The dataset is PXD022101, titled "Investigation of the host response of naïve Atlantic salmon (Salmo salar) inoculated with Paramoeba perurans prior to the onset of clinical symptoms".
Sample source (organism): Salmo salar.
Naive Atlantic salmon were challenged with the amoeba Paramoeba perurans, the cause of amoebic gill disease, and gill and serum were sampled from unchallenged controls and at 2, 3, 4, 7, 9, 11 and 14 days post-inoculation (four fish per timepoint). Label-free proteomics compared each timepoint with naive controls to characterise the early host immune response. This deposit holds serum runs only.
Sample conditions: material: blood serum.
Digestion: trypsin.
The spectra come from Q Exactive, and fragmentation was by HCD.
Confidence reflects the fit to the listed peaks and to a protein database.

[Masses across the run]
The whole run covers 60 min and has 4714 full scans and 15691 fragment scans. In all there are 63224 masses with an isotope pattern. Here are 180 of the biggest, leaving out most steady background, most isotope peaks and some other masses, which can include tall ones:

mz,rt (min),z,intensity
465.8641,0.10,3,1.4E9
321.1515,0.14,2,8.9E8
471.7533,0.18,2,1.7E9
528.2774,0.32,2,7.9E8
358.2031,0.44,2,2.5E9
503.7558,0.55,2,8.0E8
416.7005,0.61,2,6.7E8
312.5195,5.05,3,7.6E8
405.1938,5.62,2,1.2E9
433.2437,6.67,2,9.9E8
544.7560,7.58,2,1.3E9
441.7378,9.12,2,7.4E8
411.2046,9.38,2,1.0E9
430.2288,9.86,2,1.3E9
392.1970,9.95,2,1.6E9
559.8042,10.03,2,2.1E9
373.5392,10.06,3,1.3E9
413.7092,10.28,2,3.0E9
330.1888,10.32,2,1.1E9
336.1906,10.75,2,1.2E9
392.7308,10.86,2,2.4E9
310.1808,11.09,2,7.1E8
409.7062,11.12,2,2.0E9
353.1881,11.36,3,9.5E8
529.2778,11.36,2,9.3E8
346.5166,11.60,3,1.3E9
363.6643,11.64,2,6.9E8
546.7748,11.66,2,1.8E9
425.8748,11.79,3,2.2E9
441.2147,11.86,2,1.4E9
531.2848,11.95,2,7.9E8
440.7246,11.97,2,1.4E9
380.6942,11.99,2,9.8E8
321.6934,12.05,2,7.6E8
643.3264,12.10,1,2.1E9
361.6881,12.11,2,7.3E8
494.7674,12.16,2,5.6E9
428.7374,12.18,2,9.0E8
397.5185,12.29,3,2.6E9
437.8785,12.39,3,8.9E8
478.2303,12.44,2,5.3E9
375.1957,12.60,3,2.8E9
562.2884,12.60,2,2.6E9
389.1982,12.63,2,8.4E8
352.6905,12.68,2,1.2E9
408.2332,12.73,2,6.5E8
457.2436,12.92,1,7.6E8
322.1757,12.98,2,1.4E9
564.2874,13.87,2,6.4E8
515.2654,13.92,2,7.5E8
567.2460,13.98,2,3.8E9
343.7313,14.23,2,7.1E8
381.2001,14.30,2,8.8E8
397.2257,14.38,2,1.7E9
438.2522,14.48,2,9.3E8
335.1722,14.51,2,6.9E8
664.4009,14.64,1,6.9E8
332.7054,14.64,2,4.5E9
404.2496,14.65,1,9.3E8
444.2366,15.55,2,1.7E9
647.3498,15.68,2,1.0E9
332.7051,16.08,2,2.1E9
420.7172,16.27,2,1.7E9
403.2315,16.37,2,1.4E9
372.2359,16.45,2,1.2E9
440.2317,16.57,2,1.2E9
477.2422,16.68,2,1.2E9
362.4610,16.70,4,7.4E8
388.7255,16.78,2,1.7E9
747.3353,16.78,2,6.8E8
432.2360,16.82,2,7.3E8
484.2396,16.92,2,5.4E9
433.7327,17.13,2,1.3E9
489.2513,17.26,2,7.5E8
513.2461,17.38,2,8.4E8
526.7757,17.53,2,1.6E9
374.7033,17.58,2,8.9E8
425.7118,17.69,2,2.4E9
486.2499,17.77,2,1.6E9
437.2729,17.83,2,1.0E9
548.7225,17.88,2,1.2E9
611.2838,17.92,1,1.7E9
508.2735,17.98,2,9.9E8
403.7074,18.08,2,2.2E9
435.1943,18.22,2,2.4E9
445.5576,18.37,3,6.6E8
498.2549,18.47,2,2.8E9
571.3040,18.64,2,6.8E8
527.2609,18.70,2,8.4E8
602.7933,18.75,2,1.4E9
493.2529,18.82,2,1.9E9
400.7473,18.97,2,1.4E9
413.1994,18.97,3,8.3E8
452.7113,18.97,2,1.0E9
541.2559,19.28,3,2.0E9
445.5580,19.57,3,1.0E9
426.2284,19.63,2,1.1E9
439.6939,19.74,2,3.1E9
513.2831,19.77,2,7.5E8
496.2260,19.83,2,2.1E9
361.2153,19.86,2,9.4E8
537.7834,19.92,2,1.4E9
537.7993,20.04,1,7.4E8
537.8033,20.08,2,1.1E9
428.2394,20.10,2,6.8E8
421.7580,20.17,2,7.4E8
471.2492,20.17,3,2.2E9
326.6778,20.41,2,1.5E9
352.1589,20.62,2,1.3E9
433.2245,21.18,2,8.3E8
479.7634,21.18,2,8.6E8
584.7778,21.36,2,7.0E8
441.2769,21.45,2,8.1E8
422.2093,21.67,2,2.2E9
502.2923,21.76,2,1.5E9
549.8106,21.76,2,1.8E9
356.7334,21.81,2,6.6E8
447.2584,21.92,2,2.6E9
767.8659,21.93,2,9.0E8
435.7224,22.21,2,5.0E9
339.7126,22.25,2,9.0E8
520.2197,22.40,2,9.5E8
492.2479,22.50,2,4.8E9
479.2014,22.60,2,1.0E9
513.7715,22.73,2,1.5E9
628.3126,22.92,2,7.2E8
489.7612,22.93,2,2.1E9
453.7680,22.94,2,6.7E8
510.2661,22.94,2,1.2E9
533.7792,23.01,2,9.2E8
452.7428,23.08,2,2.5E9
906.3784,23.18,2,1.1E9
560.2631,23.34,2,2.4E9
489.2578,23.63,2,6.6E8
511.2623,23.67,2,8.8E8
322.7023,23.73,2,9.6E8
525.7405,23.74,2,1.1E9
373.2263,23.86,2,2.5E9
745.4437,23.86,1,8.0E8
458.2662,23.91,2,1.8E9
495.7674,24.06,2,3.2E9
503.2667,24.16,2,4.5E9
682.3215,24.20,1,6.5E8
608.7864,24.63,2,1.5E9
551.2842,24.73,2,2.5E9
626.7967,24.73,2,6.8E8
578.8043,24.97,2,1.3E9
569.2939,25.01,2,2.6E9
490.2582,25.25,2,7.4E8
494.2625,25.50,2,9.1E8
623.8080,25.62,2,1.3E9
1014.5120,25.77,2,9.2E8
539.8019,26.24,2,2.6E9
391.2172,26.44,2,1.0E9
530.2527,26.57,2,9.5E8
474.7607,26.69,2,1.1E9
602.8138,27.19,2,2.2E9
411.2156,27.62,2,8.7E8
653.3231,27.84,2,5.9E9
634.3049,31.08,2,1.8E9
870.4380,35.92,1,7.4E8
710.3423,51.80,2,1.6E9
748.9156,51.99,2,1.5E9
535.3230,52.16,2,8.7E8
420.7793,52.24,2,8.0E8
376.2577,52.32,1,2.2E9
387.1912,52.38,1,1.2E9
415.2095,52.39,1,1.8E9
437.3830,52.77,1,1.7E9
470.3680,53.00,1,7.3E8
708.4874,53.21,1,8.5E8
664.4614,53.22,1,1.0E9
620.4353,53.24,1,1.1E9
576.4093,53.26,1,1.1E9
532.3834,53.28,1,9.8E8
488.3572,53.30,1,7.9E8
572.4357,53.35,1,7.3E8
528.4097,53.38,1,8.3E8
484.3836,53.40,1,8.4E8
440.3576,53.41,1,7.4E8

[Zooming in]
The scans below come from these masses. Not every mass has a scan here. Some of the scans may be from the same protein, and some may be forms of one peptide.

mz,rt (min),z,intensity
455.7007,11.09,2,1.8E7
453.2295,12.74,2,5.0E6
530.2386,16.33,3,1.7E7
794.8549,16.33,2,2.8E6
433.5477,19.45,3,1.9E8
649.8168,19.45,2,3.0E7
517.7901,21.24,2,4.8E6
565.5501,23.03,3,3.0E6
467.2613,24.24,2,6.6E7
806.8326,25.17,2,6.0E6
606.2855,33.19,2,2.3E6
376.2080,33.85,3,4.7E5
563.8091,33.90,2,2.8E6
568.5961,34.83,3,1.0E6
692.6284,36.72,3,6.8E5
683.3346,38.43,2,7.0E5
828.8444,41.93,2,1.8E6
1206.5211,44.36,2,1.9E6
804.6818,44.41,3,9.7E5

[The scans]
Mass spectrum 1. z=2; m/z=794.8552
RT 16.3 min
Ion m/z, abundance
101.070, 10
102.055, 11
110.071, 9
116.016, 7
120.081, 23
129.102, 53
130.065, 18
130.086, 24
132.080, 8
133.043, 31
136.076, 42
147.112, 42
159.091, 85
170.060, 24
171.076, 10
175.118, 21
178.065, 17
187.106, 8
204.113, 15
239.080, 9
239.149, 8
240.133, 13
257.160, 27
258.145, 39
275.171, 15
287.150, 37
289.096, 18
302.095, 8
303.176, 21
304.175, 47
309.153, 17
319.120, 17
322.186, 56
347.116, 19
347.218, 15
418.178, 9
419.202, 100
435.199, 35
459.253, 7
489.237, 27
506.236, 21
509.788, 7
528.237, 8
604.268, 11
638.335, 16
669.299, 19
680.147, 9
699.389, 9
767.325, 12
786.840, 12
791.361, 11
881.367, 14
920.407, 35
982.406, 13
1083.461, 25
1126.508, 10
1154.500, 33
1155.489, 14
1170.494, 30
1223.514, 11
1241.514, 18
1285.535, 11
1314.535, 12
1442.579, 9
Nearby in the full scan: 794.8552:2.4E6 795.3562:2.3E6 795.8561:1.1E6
Ions assigned: y1 +K at 147.112; y2 +Q at 275.171; y3 +C[Carbamidomethyl] at 435.199; y4 +A at 506.236; y5 +Y at 669.299; y10 at 1170.494; y11 +N[Deamidated] at 1285.535; b2 +FR at 304.175; b3 +N[Deamidated] at 419.202; b7 at 791.361; b8 +E at 920.407; b9 +Y at 1083.461; b10 +A at 1154.500; b11 +C[Carbamidomethyl] at 1314.535; b12 +Q at 1442.579; y1-H2O at 129.102; y1-NH3 at 130.086; y2-H2O at 257.160; y2-NH3 at 258.145; y3-NH3 at 418.178; b2-NH3 at 287.150; a10 at 1126.508; int(SV) at 187.106; int(C[Carbamidomethyl]Q) at 289.096; int(N[Deamidated]GE) at 302.095; immonium Q at 101.070; immonium E at 102.055; immonium F at 120.081; immonium C(cam) at 133.043; immonium Y at 136.076
Ranked matches:
- FRN[Deamidated]GESVEYAC[Carbamidomethyl]QK: 0.99
Source protein: Complement factor H (cfhl5, A0ABM3CBB4)

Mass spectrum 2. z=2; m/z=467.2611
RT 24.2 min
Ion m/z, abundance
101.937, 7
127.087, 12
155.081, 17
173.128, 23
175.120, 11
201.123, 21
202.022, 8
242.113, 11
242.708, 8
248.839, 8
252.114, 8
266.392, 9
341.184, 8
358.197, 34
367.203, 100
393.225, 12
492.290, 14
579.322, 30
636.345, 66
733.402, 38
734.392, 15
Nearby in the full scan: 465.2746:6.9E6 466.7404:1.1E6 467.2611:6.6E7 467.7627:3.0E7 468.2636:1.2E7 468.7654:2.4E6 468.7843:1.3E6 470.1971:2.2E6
Ions assigned: y1 +R at 175.120; y3 +AF at 393.225; y4 +V at 492.290; y5 +S at 579.322; y6 +G at 636.345; y7 +P at 733.402; y7^2 at 367.203; b2 +LS at 201.123; y7-H2O^2 at 358.197; a2 at 173.128; int(PG-CO) at 127.087; int(PG) at 155.081; int(SPG) at 242.113; int(PGSV) at 341.184
Ranked matches:
- LSPGSVAFR: 0.99
Source protein: Complement factor H (cfhl5, A0ABM3CBB4)

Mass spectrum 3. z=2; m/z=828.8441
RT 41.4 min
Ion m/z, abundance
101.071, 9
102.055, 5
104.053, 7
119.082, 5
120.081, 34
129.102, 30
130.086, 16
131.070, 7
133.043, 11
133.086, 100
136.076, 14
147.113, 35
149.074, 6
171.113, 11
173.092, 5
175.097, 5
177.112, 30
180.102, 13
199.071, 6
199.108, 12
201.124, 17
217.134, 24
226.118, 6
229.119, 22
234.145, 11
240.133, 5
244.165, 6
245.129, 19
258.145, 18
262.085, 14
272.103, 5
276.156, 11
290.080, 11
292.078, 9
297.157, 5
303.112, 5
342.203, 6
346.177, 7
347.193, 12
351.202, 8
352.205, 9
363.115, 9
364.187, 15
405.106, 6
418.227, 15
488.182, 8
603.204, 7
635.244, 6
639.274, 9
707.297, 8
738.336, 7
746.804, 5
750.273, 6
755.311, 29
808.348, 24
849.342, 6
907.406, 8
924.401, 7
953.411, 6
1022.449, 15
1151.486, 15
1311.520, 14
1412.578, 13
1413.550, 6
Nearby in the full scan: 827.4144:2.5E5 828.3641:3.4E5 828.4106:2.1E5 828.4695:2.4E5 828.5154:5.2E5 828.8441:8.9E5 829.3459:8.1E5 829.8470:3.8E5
Ions assigned: y1 +K at 147.113; y2 +E at 276.156; y3 +A at 347.193; y4 +A at 418.227; y6 +C[Carbamidomethyl]E at 707.297; y7 +T at 808.348; y8 +V at 907.406; y9 +D at 1022.449; y10 +E at 1151.486; y11 +C[Carbamidomethyl] at 1311.520; y12 +T at 1412.578; y13^2 +P at 755.311; b2 +FP at 245.129; b3 +T at 346.177; b5 +C[Carbamidomethyl]E at 635.244; b6 +D at 750.273; b7 +V at 849.342; y1-H2O at 129.102; y1-NH3 at 130.086; y2-H2O at 258.145; y13-NH3^2 at 746.804; a2 at 217.134; int(PT-CO) at 171.113; int(PT) at 199.108; int(VT) at 201.124; int(TC[Carbamidomethyl]) at 262.085; int(C[Carbamidomethyl]E) at 290.080; int(C[Carbamidomethyl]ED) at 405.106; int(PTC[Carbamidomethyl]E) at 488.182; int(PTC[Carbamidomethyl]ED) at 603.204; immonium E at 102.055; immonium F at 120.081; immonium C(cam) at 133.043
Ranked matches:
- FPTC[Carbamidomethyl]EDVTC[Carbamidomethyl]EAAEK: 0.99
Source protein: Complement factor H (cfhl5, A0ABM3CBB4)

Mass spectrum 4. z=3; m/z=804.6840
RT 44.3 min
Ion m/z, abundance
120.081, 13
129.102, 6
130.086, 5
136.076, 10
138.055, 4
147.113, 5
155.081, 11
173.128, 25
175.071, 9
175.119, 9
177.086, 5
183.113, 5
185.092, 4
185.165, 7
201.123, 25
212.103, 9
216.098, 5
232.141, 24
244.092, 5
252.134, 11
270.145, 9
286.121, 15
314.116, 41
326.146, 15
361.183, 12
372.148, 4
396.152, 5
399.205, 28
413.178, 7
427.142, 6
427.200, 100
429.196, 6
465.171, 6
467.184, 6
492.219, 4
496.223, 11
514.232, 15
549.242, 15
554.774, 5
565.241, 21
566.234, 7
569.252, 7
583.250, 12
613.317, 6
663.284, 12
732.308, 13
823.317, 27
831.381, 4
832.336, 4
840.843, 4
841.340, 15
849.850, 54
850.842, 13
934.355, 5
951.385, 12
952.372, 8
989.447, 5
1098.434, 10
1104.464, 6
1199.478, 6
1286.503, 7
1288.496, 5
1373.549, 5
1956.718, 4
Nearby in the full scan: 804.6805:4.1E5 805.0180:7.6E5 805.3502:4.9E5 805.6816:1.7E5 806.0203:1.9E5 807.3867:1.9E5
Ions assigned: y1 +R at 175.119; y2 +G at 232.141; y3 +E at 361.183; y4 +M at 492.219; y5 +G at 549.242; y6 +N at 663.284; y7 +C[Carbamidomethyl] at 823.317; y8 +Q at 951.385; y9 +F at 1098.434; y10 +T at 1199.478; y11 +S at 1286.503; y12 +S at 1373.549; y16^2 at 849.850; b3 +C[Pyro-carbamidomethyl]AV at 314.116; b4 +I at 427.200; b5 +S at 514.232; y8-NH3 at 934.355; y8-H2O^2 at 467.184; y16-H2O^2 at 840.843; y16-NH3^2 at 841.340; b5-H2O at 496.223; b6-H2O at 583.250; a3 at 286.121; a4 at 399.205; int(PG) at 155.081; int(IS-CO) at 173.128; int(SS) at 175.071; int(IS-H2O) at 183.113; int(IS) at 201.123; int(PGG) at 212.103; int(PGGN) at 326.146; int(PGGNS) at 413.178; immonium F at 120.081
Ranked matches:
- C[Pyro-carbamidomethyl]AVISSIPGGNSSTFQC[Carbamidomethyl]NGMEGR: 0.70
- anything else: 0.30
Source protein: Uncharacterized protein isoform X1 (LOC106581121, A0A1S3NSH8), if the peptide is right

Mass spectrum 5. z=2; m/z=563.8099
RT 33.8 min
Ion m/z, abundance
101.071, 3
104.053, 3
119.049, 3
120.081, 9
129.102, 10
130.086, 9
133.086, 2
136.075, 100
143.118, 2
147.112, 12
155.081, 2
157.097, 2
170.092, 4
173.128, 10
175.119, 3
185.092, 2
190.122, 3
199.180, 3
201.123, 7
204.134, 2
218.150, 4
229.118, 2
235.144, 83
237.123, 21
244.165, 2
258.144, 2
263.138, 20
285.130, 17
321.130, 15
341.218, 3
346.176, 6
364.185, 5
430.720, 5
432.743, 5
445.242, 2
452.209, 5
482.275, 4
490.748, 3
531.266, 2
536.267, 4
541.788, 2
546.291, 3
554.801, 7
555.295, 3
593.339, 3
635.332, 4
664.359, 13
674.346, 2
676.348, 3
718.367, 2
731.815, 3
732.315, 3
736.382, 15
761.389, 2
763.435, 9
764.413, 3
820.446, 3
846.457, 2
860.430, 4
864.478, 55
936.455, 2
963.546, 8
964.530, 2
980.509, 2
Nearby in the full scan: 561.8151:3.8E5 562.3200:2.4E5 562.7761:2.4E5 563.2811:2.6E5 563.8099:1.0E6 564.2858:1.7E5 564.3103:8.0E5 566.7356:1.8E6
Ions assigned: y1 +K at 147.112; y4 +PGE[Cation:Na] at 452.209; y6 +VL at 664.359; y7 +V at 763.435; y8 +T at 864.478; y8^2 at 432.743; y9 +V at 963.546; y9^2 at 482.275; b2 +YV at 263.138; b3 +T at 364.185; b9 at 980.509; y1-H2O at 129.102; y1-NH3 at 130.086; b3-H2O at 346.176; b4-H2O at 445.242; a2 at 235.144; p-H2O^2 at 554.801; p-NH3^2 at 555.295; int(PG) at 155.081; int(VT-CO) at 173.128; int(VT) at 201.123; immonium Y at 136.075
Ranked matches:
- YVTVVLPGEK + a sodium ion in place of a proton (+21.982 Da) (site open): 0.90
Source protein: Uncharacterized protein isoform X1 (LOC106581121, A0A1S3NSH8)

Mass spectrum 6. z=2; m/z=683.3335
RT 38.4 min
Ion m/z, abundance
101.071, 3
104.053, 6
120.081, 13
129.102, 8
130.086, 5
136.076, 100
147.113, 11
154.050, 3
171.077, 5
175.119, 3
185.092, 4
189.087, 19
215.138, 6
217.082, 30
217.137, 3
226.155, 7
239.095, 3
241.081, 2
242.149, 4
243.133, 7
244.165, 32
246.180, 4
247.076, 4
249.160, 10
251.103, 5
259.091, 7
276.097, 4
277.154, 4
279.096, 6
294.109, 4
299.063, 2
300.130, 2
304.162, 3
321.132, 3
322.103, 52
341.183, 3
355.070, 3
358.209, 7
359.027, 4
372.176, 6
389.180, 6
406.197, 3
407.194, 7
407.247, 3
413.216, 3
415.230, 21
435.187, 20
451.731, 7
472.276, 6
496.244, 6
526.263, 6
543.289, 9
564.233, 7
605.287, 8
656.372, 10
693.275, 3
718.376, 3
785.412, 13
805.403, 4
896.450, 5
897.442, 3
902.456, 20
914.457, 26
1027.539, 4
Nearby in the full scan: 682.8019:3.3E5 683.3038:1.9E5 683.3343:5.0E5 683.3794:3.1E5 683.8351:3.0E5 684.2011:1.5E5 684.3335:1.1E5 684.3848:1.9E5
Ions assigned: nothing assigned
Ranked matches: unknown

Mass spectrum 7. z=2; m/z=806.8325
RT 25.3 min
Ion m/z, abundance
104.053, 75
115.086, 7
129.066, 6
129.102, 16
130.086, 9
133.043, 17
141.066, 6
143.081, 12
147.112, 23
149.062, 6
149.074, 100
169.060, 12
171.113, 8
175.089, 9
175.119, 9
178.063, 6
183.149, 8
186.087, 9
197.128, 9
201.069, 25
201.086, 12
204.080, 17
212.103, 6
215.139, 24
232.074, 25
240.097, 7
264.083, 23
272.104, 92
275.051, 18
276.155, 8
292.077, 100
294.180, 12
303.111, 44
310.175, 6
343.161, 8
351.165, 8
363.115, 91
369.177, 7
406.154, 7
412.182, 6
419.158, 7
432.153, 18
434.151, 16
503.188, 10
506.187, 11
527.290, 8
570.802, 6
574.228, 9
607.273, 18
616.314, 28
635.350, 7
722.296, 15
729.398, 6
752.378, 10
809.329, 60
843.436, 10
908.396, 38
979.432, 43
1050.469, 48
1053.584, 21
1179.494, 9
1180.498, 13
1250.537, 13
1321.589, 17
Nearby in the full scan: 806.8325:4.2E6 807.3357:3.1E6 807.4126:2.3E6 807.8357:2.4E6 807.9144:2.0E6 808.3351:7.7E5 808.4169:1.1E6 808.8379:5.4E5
Ions assigned: nothing assigned
Ranked matches: none found

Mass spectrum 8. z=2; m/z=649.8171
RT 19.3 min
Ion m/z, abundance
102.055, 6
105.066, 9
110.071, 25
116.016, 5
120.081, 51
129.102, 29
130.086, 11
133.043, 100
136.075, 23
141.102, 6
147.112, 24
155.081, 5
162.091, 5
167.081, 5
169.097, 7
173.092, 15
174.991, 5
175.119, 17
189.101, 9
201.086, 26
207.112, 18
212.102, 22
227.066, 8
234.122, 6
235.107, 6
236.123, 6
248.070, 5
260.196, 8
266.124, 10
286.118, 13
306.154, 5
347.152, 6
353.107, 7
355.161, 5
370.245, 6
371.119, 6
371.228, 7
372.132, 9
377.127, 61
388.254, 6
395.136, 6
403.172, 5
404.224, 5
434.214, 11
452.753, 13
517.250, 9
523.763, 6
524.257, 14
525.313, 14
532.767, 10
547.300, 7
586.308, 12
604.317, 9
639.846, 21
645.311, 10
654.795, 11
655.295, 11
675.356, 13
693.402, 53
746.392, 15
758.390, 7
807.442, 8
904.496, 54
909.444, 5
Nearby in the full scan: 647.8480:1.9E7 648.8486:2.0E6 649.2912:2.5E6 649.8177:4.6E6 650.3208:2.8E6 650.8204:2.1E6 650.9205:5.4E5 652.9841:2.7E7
Ions assigned: y1 +K at 147.112; y2 +L at 260.196; y3 +Q at 388.254; y4 +H at 525.313; y6 +PA at 693.402; y7 +N at 807.442; y7^2 at 404.224; y8 +P at 904.496; y8^2 at 452.753; y9^2 +C[Carbamidomethyl] at 532.767; b2 +FS at 235.107; b3 +C[Carbamidomethyl] at 395.136; y1-H2O at 129.102; y1-NH3 at 130.086; y3-H2O at 370.245; y3-NH3 at 371.228; y9-NH3^2 at 524.257; b3-H2O at 377.127; a2 at 207.112; int(PA-CO) at 141.102; int(PA) at 169.097; int(PN) at 212.102; int(SC[Carbamidomethyl]) at 248.070; int(HQ) at 266.124; int(PAH) at 306.154; int(C[Carbamidomethyl]PN) at 372.132; int(PAHQ) at 434.214; int(PNPAH) at 517.250; int(PAHQL) at 547.300; int(PNPAHQ) at 645.311; immonium H at 110.071; immonium F at 120.081; immonium C(cam) at 133.043
Ranked matches:
- FSC[Carbamidomethyl]PNPAHQLK: 0.99
Source protein: Complement factor H (cfhl5, A0ABM3CBB4)

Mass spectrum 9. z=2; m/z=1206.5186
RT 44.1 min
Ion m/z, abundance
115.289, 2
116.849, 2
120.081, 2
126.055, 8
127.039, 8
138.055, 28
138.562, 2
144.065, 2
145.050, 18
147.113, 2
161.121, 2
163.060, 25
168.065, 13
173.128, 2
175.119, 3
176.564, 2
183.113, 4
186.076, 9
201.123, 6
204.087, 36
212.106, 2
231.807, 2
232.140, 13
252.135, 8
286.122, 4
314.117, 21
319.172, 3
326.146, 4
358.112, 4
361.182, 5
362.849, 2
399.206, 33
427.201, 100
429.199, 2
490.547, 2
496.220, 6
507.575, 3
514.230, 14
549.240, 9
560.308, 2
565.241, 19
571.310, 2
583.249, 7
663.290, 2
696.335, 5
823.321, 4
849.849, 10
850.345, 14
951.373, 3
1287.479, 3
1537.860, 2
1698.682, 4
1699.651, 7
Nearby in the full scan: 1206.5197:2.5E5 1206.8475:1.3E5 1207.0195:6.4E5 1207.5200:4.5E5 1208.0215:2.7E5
Ions assigned: y1 +R at 175.119; y2 +G at 232.140; y3 +E at 361.182; y5 +GM at 549.240; y6 +N at 663.290; y7 +C[Carbamidomethyl] at 823.321; y8 +Q at 951.373; y16 at 1698.682; y16^2 at 849.849; b3 +C[Pyro-carbamidomethyl]AV at 314.117; b4 +I at 427.201; b5 +S at 514.230; b5-H2O at 496.220; b6-H2O at 583.249; b7-H2O at 696.335; a3 at 286.122; a4 at 399.206; int(IS-CO) at 173.128; int(IS-H2O) at 183.113; int(IS) at 201.123; int(PGGN) at 326.146; immonium F at 120.081; y16^2 isotope at 850.345
Ranked matches:
- C[Pyro-carbamidomethyl]AVISSIPGGNSSTFQC[Carbamidomethyl]NGMEGR: 0.70
- anything else: 0.30
Source protein: Uncharacterized protein isoform X1 (LOC106581121, A0A1S3NSH8), if the peptide is right

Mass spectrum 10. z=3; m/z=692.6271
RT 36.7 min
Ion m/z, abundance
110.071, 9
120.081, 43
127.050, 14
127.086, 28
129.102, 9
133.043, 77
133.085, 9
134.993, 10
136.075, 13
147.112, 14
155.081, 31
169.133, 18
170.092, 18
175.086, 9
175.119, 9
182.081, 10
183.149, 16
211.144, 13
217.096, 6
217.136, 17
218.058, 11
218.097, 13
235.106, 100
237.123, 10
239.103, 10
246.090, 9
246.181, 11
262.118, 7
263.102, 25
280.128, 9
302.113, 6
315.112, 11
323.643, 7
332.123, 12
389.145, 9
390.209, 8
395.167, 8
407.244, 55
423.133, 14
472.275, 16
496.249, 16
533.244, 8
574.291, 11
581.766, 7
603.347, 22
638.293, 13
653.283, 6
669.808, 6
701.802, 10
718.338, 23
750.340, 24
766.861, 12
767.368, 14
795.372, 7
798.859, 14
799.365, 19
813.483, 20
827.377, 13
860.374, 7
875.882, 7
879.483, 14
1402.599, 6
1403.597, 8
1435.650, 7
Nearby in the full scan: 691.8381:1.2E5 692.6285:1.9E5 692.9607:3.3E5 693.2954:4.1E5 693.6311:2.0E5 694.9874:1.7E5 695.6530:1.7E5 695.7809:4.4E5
Ions assigned: y1 +R at 175.119; y4 +GGT at 390.209; y6 +TM[Oxidation] at 638.293; y12^2 at 653.283; y14^2 +PP at 750.340; y15^2 +P at 798.859; y16^2 +G at 827.377; b2 +DF at 263.102; b3 +C[Carbamidomethyl] at 423.133; y6-CH4SO at 574.291; y14-CH4SO^2 at 718.338; y15-CH4SO^2 at 766.861; y16-CH4SO^2 at 795.372; a2 at 235.106; int(C[Carbamidomethyl]GP) at 315.112; immonium H at 110.071; immonium F at 120.081; immonium C(cam) at 133.043; y15-CH4SO^2 isotope at 767.368; y15^2 isotope at 799.365
Ranked matches:
- DFC[Carbamidomethyl]GPPPHLMNGDTM[Oxidation]GGTR: 0.95
Source protein: Complement factor H (cfhl5, A0ABM3CBB4)

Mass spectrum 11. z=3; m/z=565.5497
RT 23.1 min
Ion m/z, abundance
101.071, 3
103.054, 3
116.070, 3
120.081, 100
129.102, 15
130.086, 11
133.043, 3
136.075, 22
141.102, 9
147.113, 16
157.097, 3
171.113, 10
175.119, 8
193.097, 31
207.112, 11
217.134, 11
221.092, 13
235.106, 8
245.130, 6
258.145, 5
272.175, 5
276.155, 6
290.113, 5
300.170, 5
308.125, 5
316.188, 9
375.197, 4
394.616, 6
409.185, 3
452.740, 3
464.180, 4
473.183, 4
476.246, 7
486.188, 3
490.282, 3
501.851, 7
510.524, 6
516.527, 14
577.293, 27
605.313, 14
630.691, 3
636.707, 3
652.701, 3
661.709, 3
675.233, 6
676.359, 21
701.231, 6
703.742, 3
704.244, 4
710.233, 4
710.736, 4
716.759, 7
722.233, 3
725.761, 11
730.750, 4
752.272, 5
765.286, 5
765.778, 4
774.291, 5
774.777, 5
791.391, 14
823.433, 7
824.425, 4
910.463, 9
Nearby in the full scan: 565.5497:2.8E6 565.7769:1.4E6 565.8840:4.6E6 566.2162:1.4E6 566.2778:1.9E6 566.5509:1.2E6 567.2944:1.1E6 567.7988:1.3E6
Ions assigned: y1 +K at 147.113; y2 +E at 276.155; y8^2 at 473.183; y11^2 +C[Carbamidomethyl]ED at 675.233; y12^2 +T at 725.761; y13^2 +P at 774.291; y13^3 at 516.527; b2 +FP at 245.130; y1-H2O at 129.102; y1-NH3 at 130.086; y2-H2O at 258.145; y8-H2O^2 at 464.180; y12-H2O^2 at 716.759; y13-H2O^2 at 765.286; y13-NH3^2 at 765.778; a2 at 217.134; immonium F at 120.081; immonium C(cam) at 133.043
Ranked matches:
- FPTC[Carbamidomethyl]EDVTC[Carbamidomethyl]EAAEK + a calcium ion in place of two protons (+37.947 Da) (site open): 0.40
- anything else: 0.60
Source protein: Complement factor H (cfhl5, A0ABM3CBB4), if the peptide is right

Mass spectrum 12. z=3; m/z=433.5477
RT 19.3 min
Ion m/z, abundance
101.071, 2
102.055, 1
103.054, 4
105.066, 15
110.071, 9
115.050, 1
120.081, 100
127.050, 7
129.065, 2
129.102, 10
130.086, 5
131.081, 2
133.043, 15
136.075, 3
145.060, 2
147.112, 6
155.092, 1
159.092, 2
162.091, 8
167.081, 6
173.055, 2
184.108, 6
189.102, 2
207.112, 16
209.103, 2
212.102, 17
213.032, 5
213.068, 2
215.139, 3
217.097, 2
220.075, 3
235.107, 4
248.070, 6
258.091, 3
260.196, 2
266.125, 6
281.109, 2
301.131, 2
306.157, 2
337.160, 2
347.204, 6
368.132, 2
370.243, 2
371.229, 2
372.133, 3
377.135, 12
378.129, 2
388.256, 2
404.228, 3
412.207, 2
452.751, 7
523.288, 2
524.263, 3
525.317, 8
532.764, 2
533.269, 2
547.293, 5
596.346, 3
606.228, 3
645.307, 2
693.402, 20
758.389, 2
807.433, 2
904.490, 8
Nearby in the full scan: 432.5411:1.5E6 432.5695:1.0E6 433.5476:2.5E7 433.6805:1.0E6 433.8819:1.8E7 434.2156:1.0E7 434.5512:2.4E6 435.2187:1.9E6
The same neutral mass as scan 8, at another charge and at about the same time. The peaks in common include that scan's y3, y4, y6, y7, y7^2, y8, y8^2 and y9^2.
Ions assigned: y1 +K at 147.112; y2 +L at 260.196; y3 +Q at 388.256; y4 +H at 525.317; y5 +A at 596.346; y6 +P at 693.402; y6^2 at 347.204; y7 +N at 807.433; y7^2 at 404.228; y8 +P at 904.490; y8^2 at 452.751; y9^2 +C[Carbamidomethyl] at 532.764; b2 +FS at 235.107; b5 +C[Carbamidomethyl]PN at 606.228; y1-H2O at 129.102; y1-NH3 at 130.086; y3-H2O at 370.243; y3-NH3 at 371.229; y9-NH3^2 at 524.263; b2-H2O at 217.097; b3-H2O at 377.135; a2 at 207.112; int(PN-CO) at 184.108; int(AH) at 209.103; int(PN) at 212.102; int(SC[Carbamidomethyl]-CO) at 220.075; int(SC[Carbamidomethyl]) at 248.070; int(C[Carbamidomethyl]P) at 258.091; int(HQ) at 266.125; int(PAH) at 306.157; int(AHQ) at 337.160; int(C[Carbamidomethyl]PN) at 372.133; int(PAHQL) at 547.293; int(PNPAHQ) at 645.307; immonium Q at 101.071; immonium H at 110.071; immonium F at 120.081; immonium C(cam) at 133.043; y9^2 isotope at 533.269
Ranked matches:
- FSC[Carbamidomethyl]PNPAHQLK: 0.99
Source protein: Complement factor H (cfhl5, A0ABM3CBB4)

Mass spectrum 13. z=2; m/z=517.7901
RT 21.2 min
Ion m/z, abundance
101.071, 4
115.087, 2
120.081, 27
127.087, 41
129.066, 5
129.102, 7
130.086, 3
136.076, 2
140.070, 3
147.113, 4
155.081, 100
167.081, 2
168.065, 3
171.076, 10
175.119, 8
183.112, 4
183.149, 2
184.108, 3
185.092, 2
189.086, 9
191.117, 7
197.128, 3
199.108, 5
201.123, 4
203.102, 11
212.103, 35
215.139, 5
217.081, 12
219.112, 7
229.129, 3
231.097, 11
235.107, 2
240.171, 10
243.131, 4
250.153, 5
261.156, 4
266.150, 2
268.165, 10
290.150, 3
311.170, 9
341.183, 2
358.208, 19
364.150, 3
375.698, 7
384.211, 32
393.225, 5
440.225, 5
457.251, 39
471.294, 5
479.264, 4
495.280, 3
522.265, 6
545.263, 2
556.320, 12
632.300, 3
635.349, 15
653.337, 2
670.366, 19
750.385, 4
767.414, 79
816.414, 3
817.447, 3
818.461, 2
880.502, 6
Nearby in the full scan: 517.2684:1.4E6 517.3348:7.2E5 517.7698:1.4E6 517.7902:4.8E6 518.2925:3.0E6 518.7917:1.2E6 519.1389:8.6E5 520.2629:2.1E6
Ions assigned: y1 +R at 175.119; y4 +PNA at 457.251; y5 +V at 556.320; y6 +N at 670.366; y7 +P at 767.414; y7^2 at 384.211; y8 +L at 880.502; b2 +GP at 155.081; b3 +L at 268.165; b5 +PN at 479.264; y2-NH3 at 229.129; y4-NH3 at 440.225; y6-NH3 at 653.337; y7-NH3 at 750.385; y7-NH3^2 at 375.698; b3-H2O at 250.153; a2 at 127.087; a3 at 240.171; int(PN-CO) at 184.108; int(VP) at 197.128; int(PN) at 212.103; int(PNV) at 311.170; int(PNVPN) at 522.265
Ranked matches:
- GPLPNVPNAR: 0.99
Source protein: Complement factor H (cfhl5, A0ABM3CBB4)

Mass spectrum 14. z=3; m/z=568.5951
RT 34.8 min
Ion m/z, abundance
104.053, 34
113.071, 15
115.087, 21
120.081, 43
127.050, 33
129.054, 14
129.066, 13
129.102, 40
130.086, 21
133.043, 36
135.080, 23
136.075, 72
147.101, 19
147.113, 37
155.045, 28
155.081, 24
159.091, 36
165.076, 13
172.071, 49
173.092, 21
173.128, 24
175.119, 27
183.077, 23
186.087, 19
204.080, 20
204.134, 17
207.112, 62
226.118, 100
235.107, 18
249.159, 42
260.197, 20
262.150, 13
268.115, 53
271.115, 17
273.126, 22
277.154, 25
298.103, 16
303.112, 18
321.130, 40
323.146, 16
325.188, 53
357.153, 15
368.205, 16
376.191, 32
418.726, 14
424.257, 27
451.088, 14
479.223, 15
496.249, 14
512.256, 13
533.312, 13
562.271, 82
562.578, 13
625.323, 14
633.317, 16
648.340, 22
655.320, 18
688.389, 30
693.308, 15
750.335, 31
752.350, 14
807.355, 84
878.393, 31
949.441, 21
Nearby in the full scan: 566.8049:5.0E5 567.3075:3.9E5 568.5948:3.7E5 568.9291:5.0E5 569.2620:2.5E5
Ions assigned: y1 +R at 175.119; y2 +S at 262.150; y3 +N at 376.191; y4 +W at 562.271; y5 +M at 693.308; y6 +G at 750.335; y7 +G at 807.355; y8 +A at 878.393; y9 +A at 949.441; b2 +GN at 172.071; b5 +PQV at 496.249; y4-NH3^2 at 273.126; b2-NH3 at 155.045; b5-NH3 at 479.223; int(AGG) at 186.087; int(C[Carbamidomethyl]AA) at 303.112; int(PQV) at 325.188; int(PQVV) at 424.257; int(PQVVC[Carbamidomethyl]A) at 655.320; immonium M at 104.053; immonium C(cam) at 133.043; immonium W at 159.091
Ranked matches:
- GNPQVVC[Carbamidomethyl]AAGGMWNSR: 0.99
Source protein: Complement factor H (cfhl5, A0ABM3CBB4)

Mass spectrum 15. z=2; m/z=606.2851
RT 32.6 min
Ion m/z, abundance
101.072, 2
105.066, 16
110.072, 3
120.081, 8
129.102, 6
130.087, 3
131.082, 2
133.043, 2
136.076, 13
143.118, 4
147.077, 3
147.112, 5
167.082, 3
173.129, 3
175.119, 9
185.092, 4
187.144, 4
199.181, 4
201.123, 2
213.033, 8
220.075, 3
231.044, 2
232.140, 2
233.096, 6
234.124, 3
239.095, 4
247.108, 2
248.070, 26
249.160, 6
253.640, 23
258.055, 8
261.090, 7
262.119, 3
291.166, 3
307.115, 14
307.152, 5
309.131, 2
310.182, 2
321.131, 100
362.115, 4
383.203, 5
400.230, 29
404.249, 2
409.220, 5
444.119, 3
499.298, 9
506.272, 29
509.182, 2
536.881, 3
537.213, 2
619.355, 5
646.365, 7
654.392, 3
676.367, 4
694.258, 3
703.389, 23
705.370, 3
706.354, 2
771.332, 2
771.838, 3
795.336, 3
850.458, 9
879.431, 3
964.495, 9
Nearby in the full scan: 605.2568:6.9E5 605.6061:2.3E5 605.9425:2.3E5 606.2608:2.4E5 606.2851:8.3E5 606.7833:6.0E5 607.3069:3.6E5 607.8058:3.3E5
Ions assigned: y1 +R at 175.119; y2 +G at 232.140; y4 +PA at 400.230; y5 +V at 499.298; y6 +F at 646.365; y7 +G at 703.389; y8 +F at 850.458; y9 +N at 964.495; b2 +SC[Carbamidomethyl] at 248.070; b3 +N at 362.115; b4 +F at 509.182; y4-NH3 at 383.203; a2 at 220.075; immonium F at 120.081; immonium C(cam) at 133.043
Ranked matches:
- SC[Carbamidomethyl]NFGFVPAGR: 0.99
Source protein: Complement factor H (cfhl5, A0ABM3CBB4)

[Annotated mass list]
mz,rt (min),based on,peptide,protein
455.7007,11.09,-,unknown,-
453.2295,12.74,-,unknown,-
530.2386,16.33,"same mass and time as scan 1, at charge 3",FRN[Deamidated]GESVEYAC[Carbamidomethyl]QK,cfhl5
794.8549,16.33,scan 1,FRN[Deamidated]GESVEYAC[Carbamidomethyl]QK,cfhl5
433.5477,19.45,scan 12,FSC[Carbamidomethyl]PNPAHQLK,cfhl5
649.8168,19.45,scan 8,FSC[Carbamidomethyl]PNPAHQLK,cfhl5
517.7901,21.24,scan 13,GPLPNVPNAR,cfhl5
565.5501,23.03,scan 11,"FPTC[Carbamidomethyl]EDVTC[Carbamidomethyl]EAAEK and a calcium ion in place of two protons (+37.947 Da), position not fixed by the fragments (only a guess)","cfhl5, if the peptide is right"
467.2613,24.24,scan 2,LSPGSVAFR,cfhl5
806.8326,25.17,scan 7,unknown,-
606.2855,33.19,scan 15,SC[Carbamidomethyl]NFGFVPAGR,cfhl5
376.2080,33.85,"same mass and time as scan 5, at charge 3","YVTVVLPGEK, carrying a sodium ion in place of a proton (+21.982 Da) at an undetermined site",Uncharacterized protein isoform X1 (A0A1S3NSH8)
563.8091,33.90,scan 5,"YVTVVLPGEK plus a sodium ion in place of a proton (+21.982 Da), site not determined",Uncharacterized protein isoform X1 (A0A1S3NSH8)
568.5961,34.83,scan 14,GNPQVVC[Carbamidomethyl]AAGGMWNSR,cfhl5
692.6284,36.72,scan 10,DFC[Carbamidomethyl]GPPPHLMNGDTM[Oxidation]GGTR,cfhl5
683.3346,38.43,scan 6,unknown,-
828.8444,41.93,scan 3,FPTC[Carbamidomethyl]EDVTC[Carbamidomethyl]EAAEK,cfhl5
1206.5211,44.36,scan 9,C[Pyro-carbamidomethyl]AVISSIPGGNSSTFQC[Carbamidomethyl]NGMEGR (uncertain),"Uncharacterized protein isoform X1 (A0A1S3NSH8), if the peptide is right"
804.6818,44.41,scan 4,C[Pyro-carbamidomethyl]AVISSIPGGNSSTFQC[Carbamidomethyl]NGMEGR (uncertain),"Uncharacterized protein isoform X1 (A0A1S3NSH8), if the peptide is right"

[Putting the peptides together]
- Scans 1, 2, 3, 8, 10, 12, 13, 14 and 15: 8 peptides of Complement factor H (cfhl5, A0ABM3CBB4). These scans cover residues 42-51, 70-80, 193-233, 290-308, 311-323 and 393-401 of its 415 residues. Scan 11 may belong here too.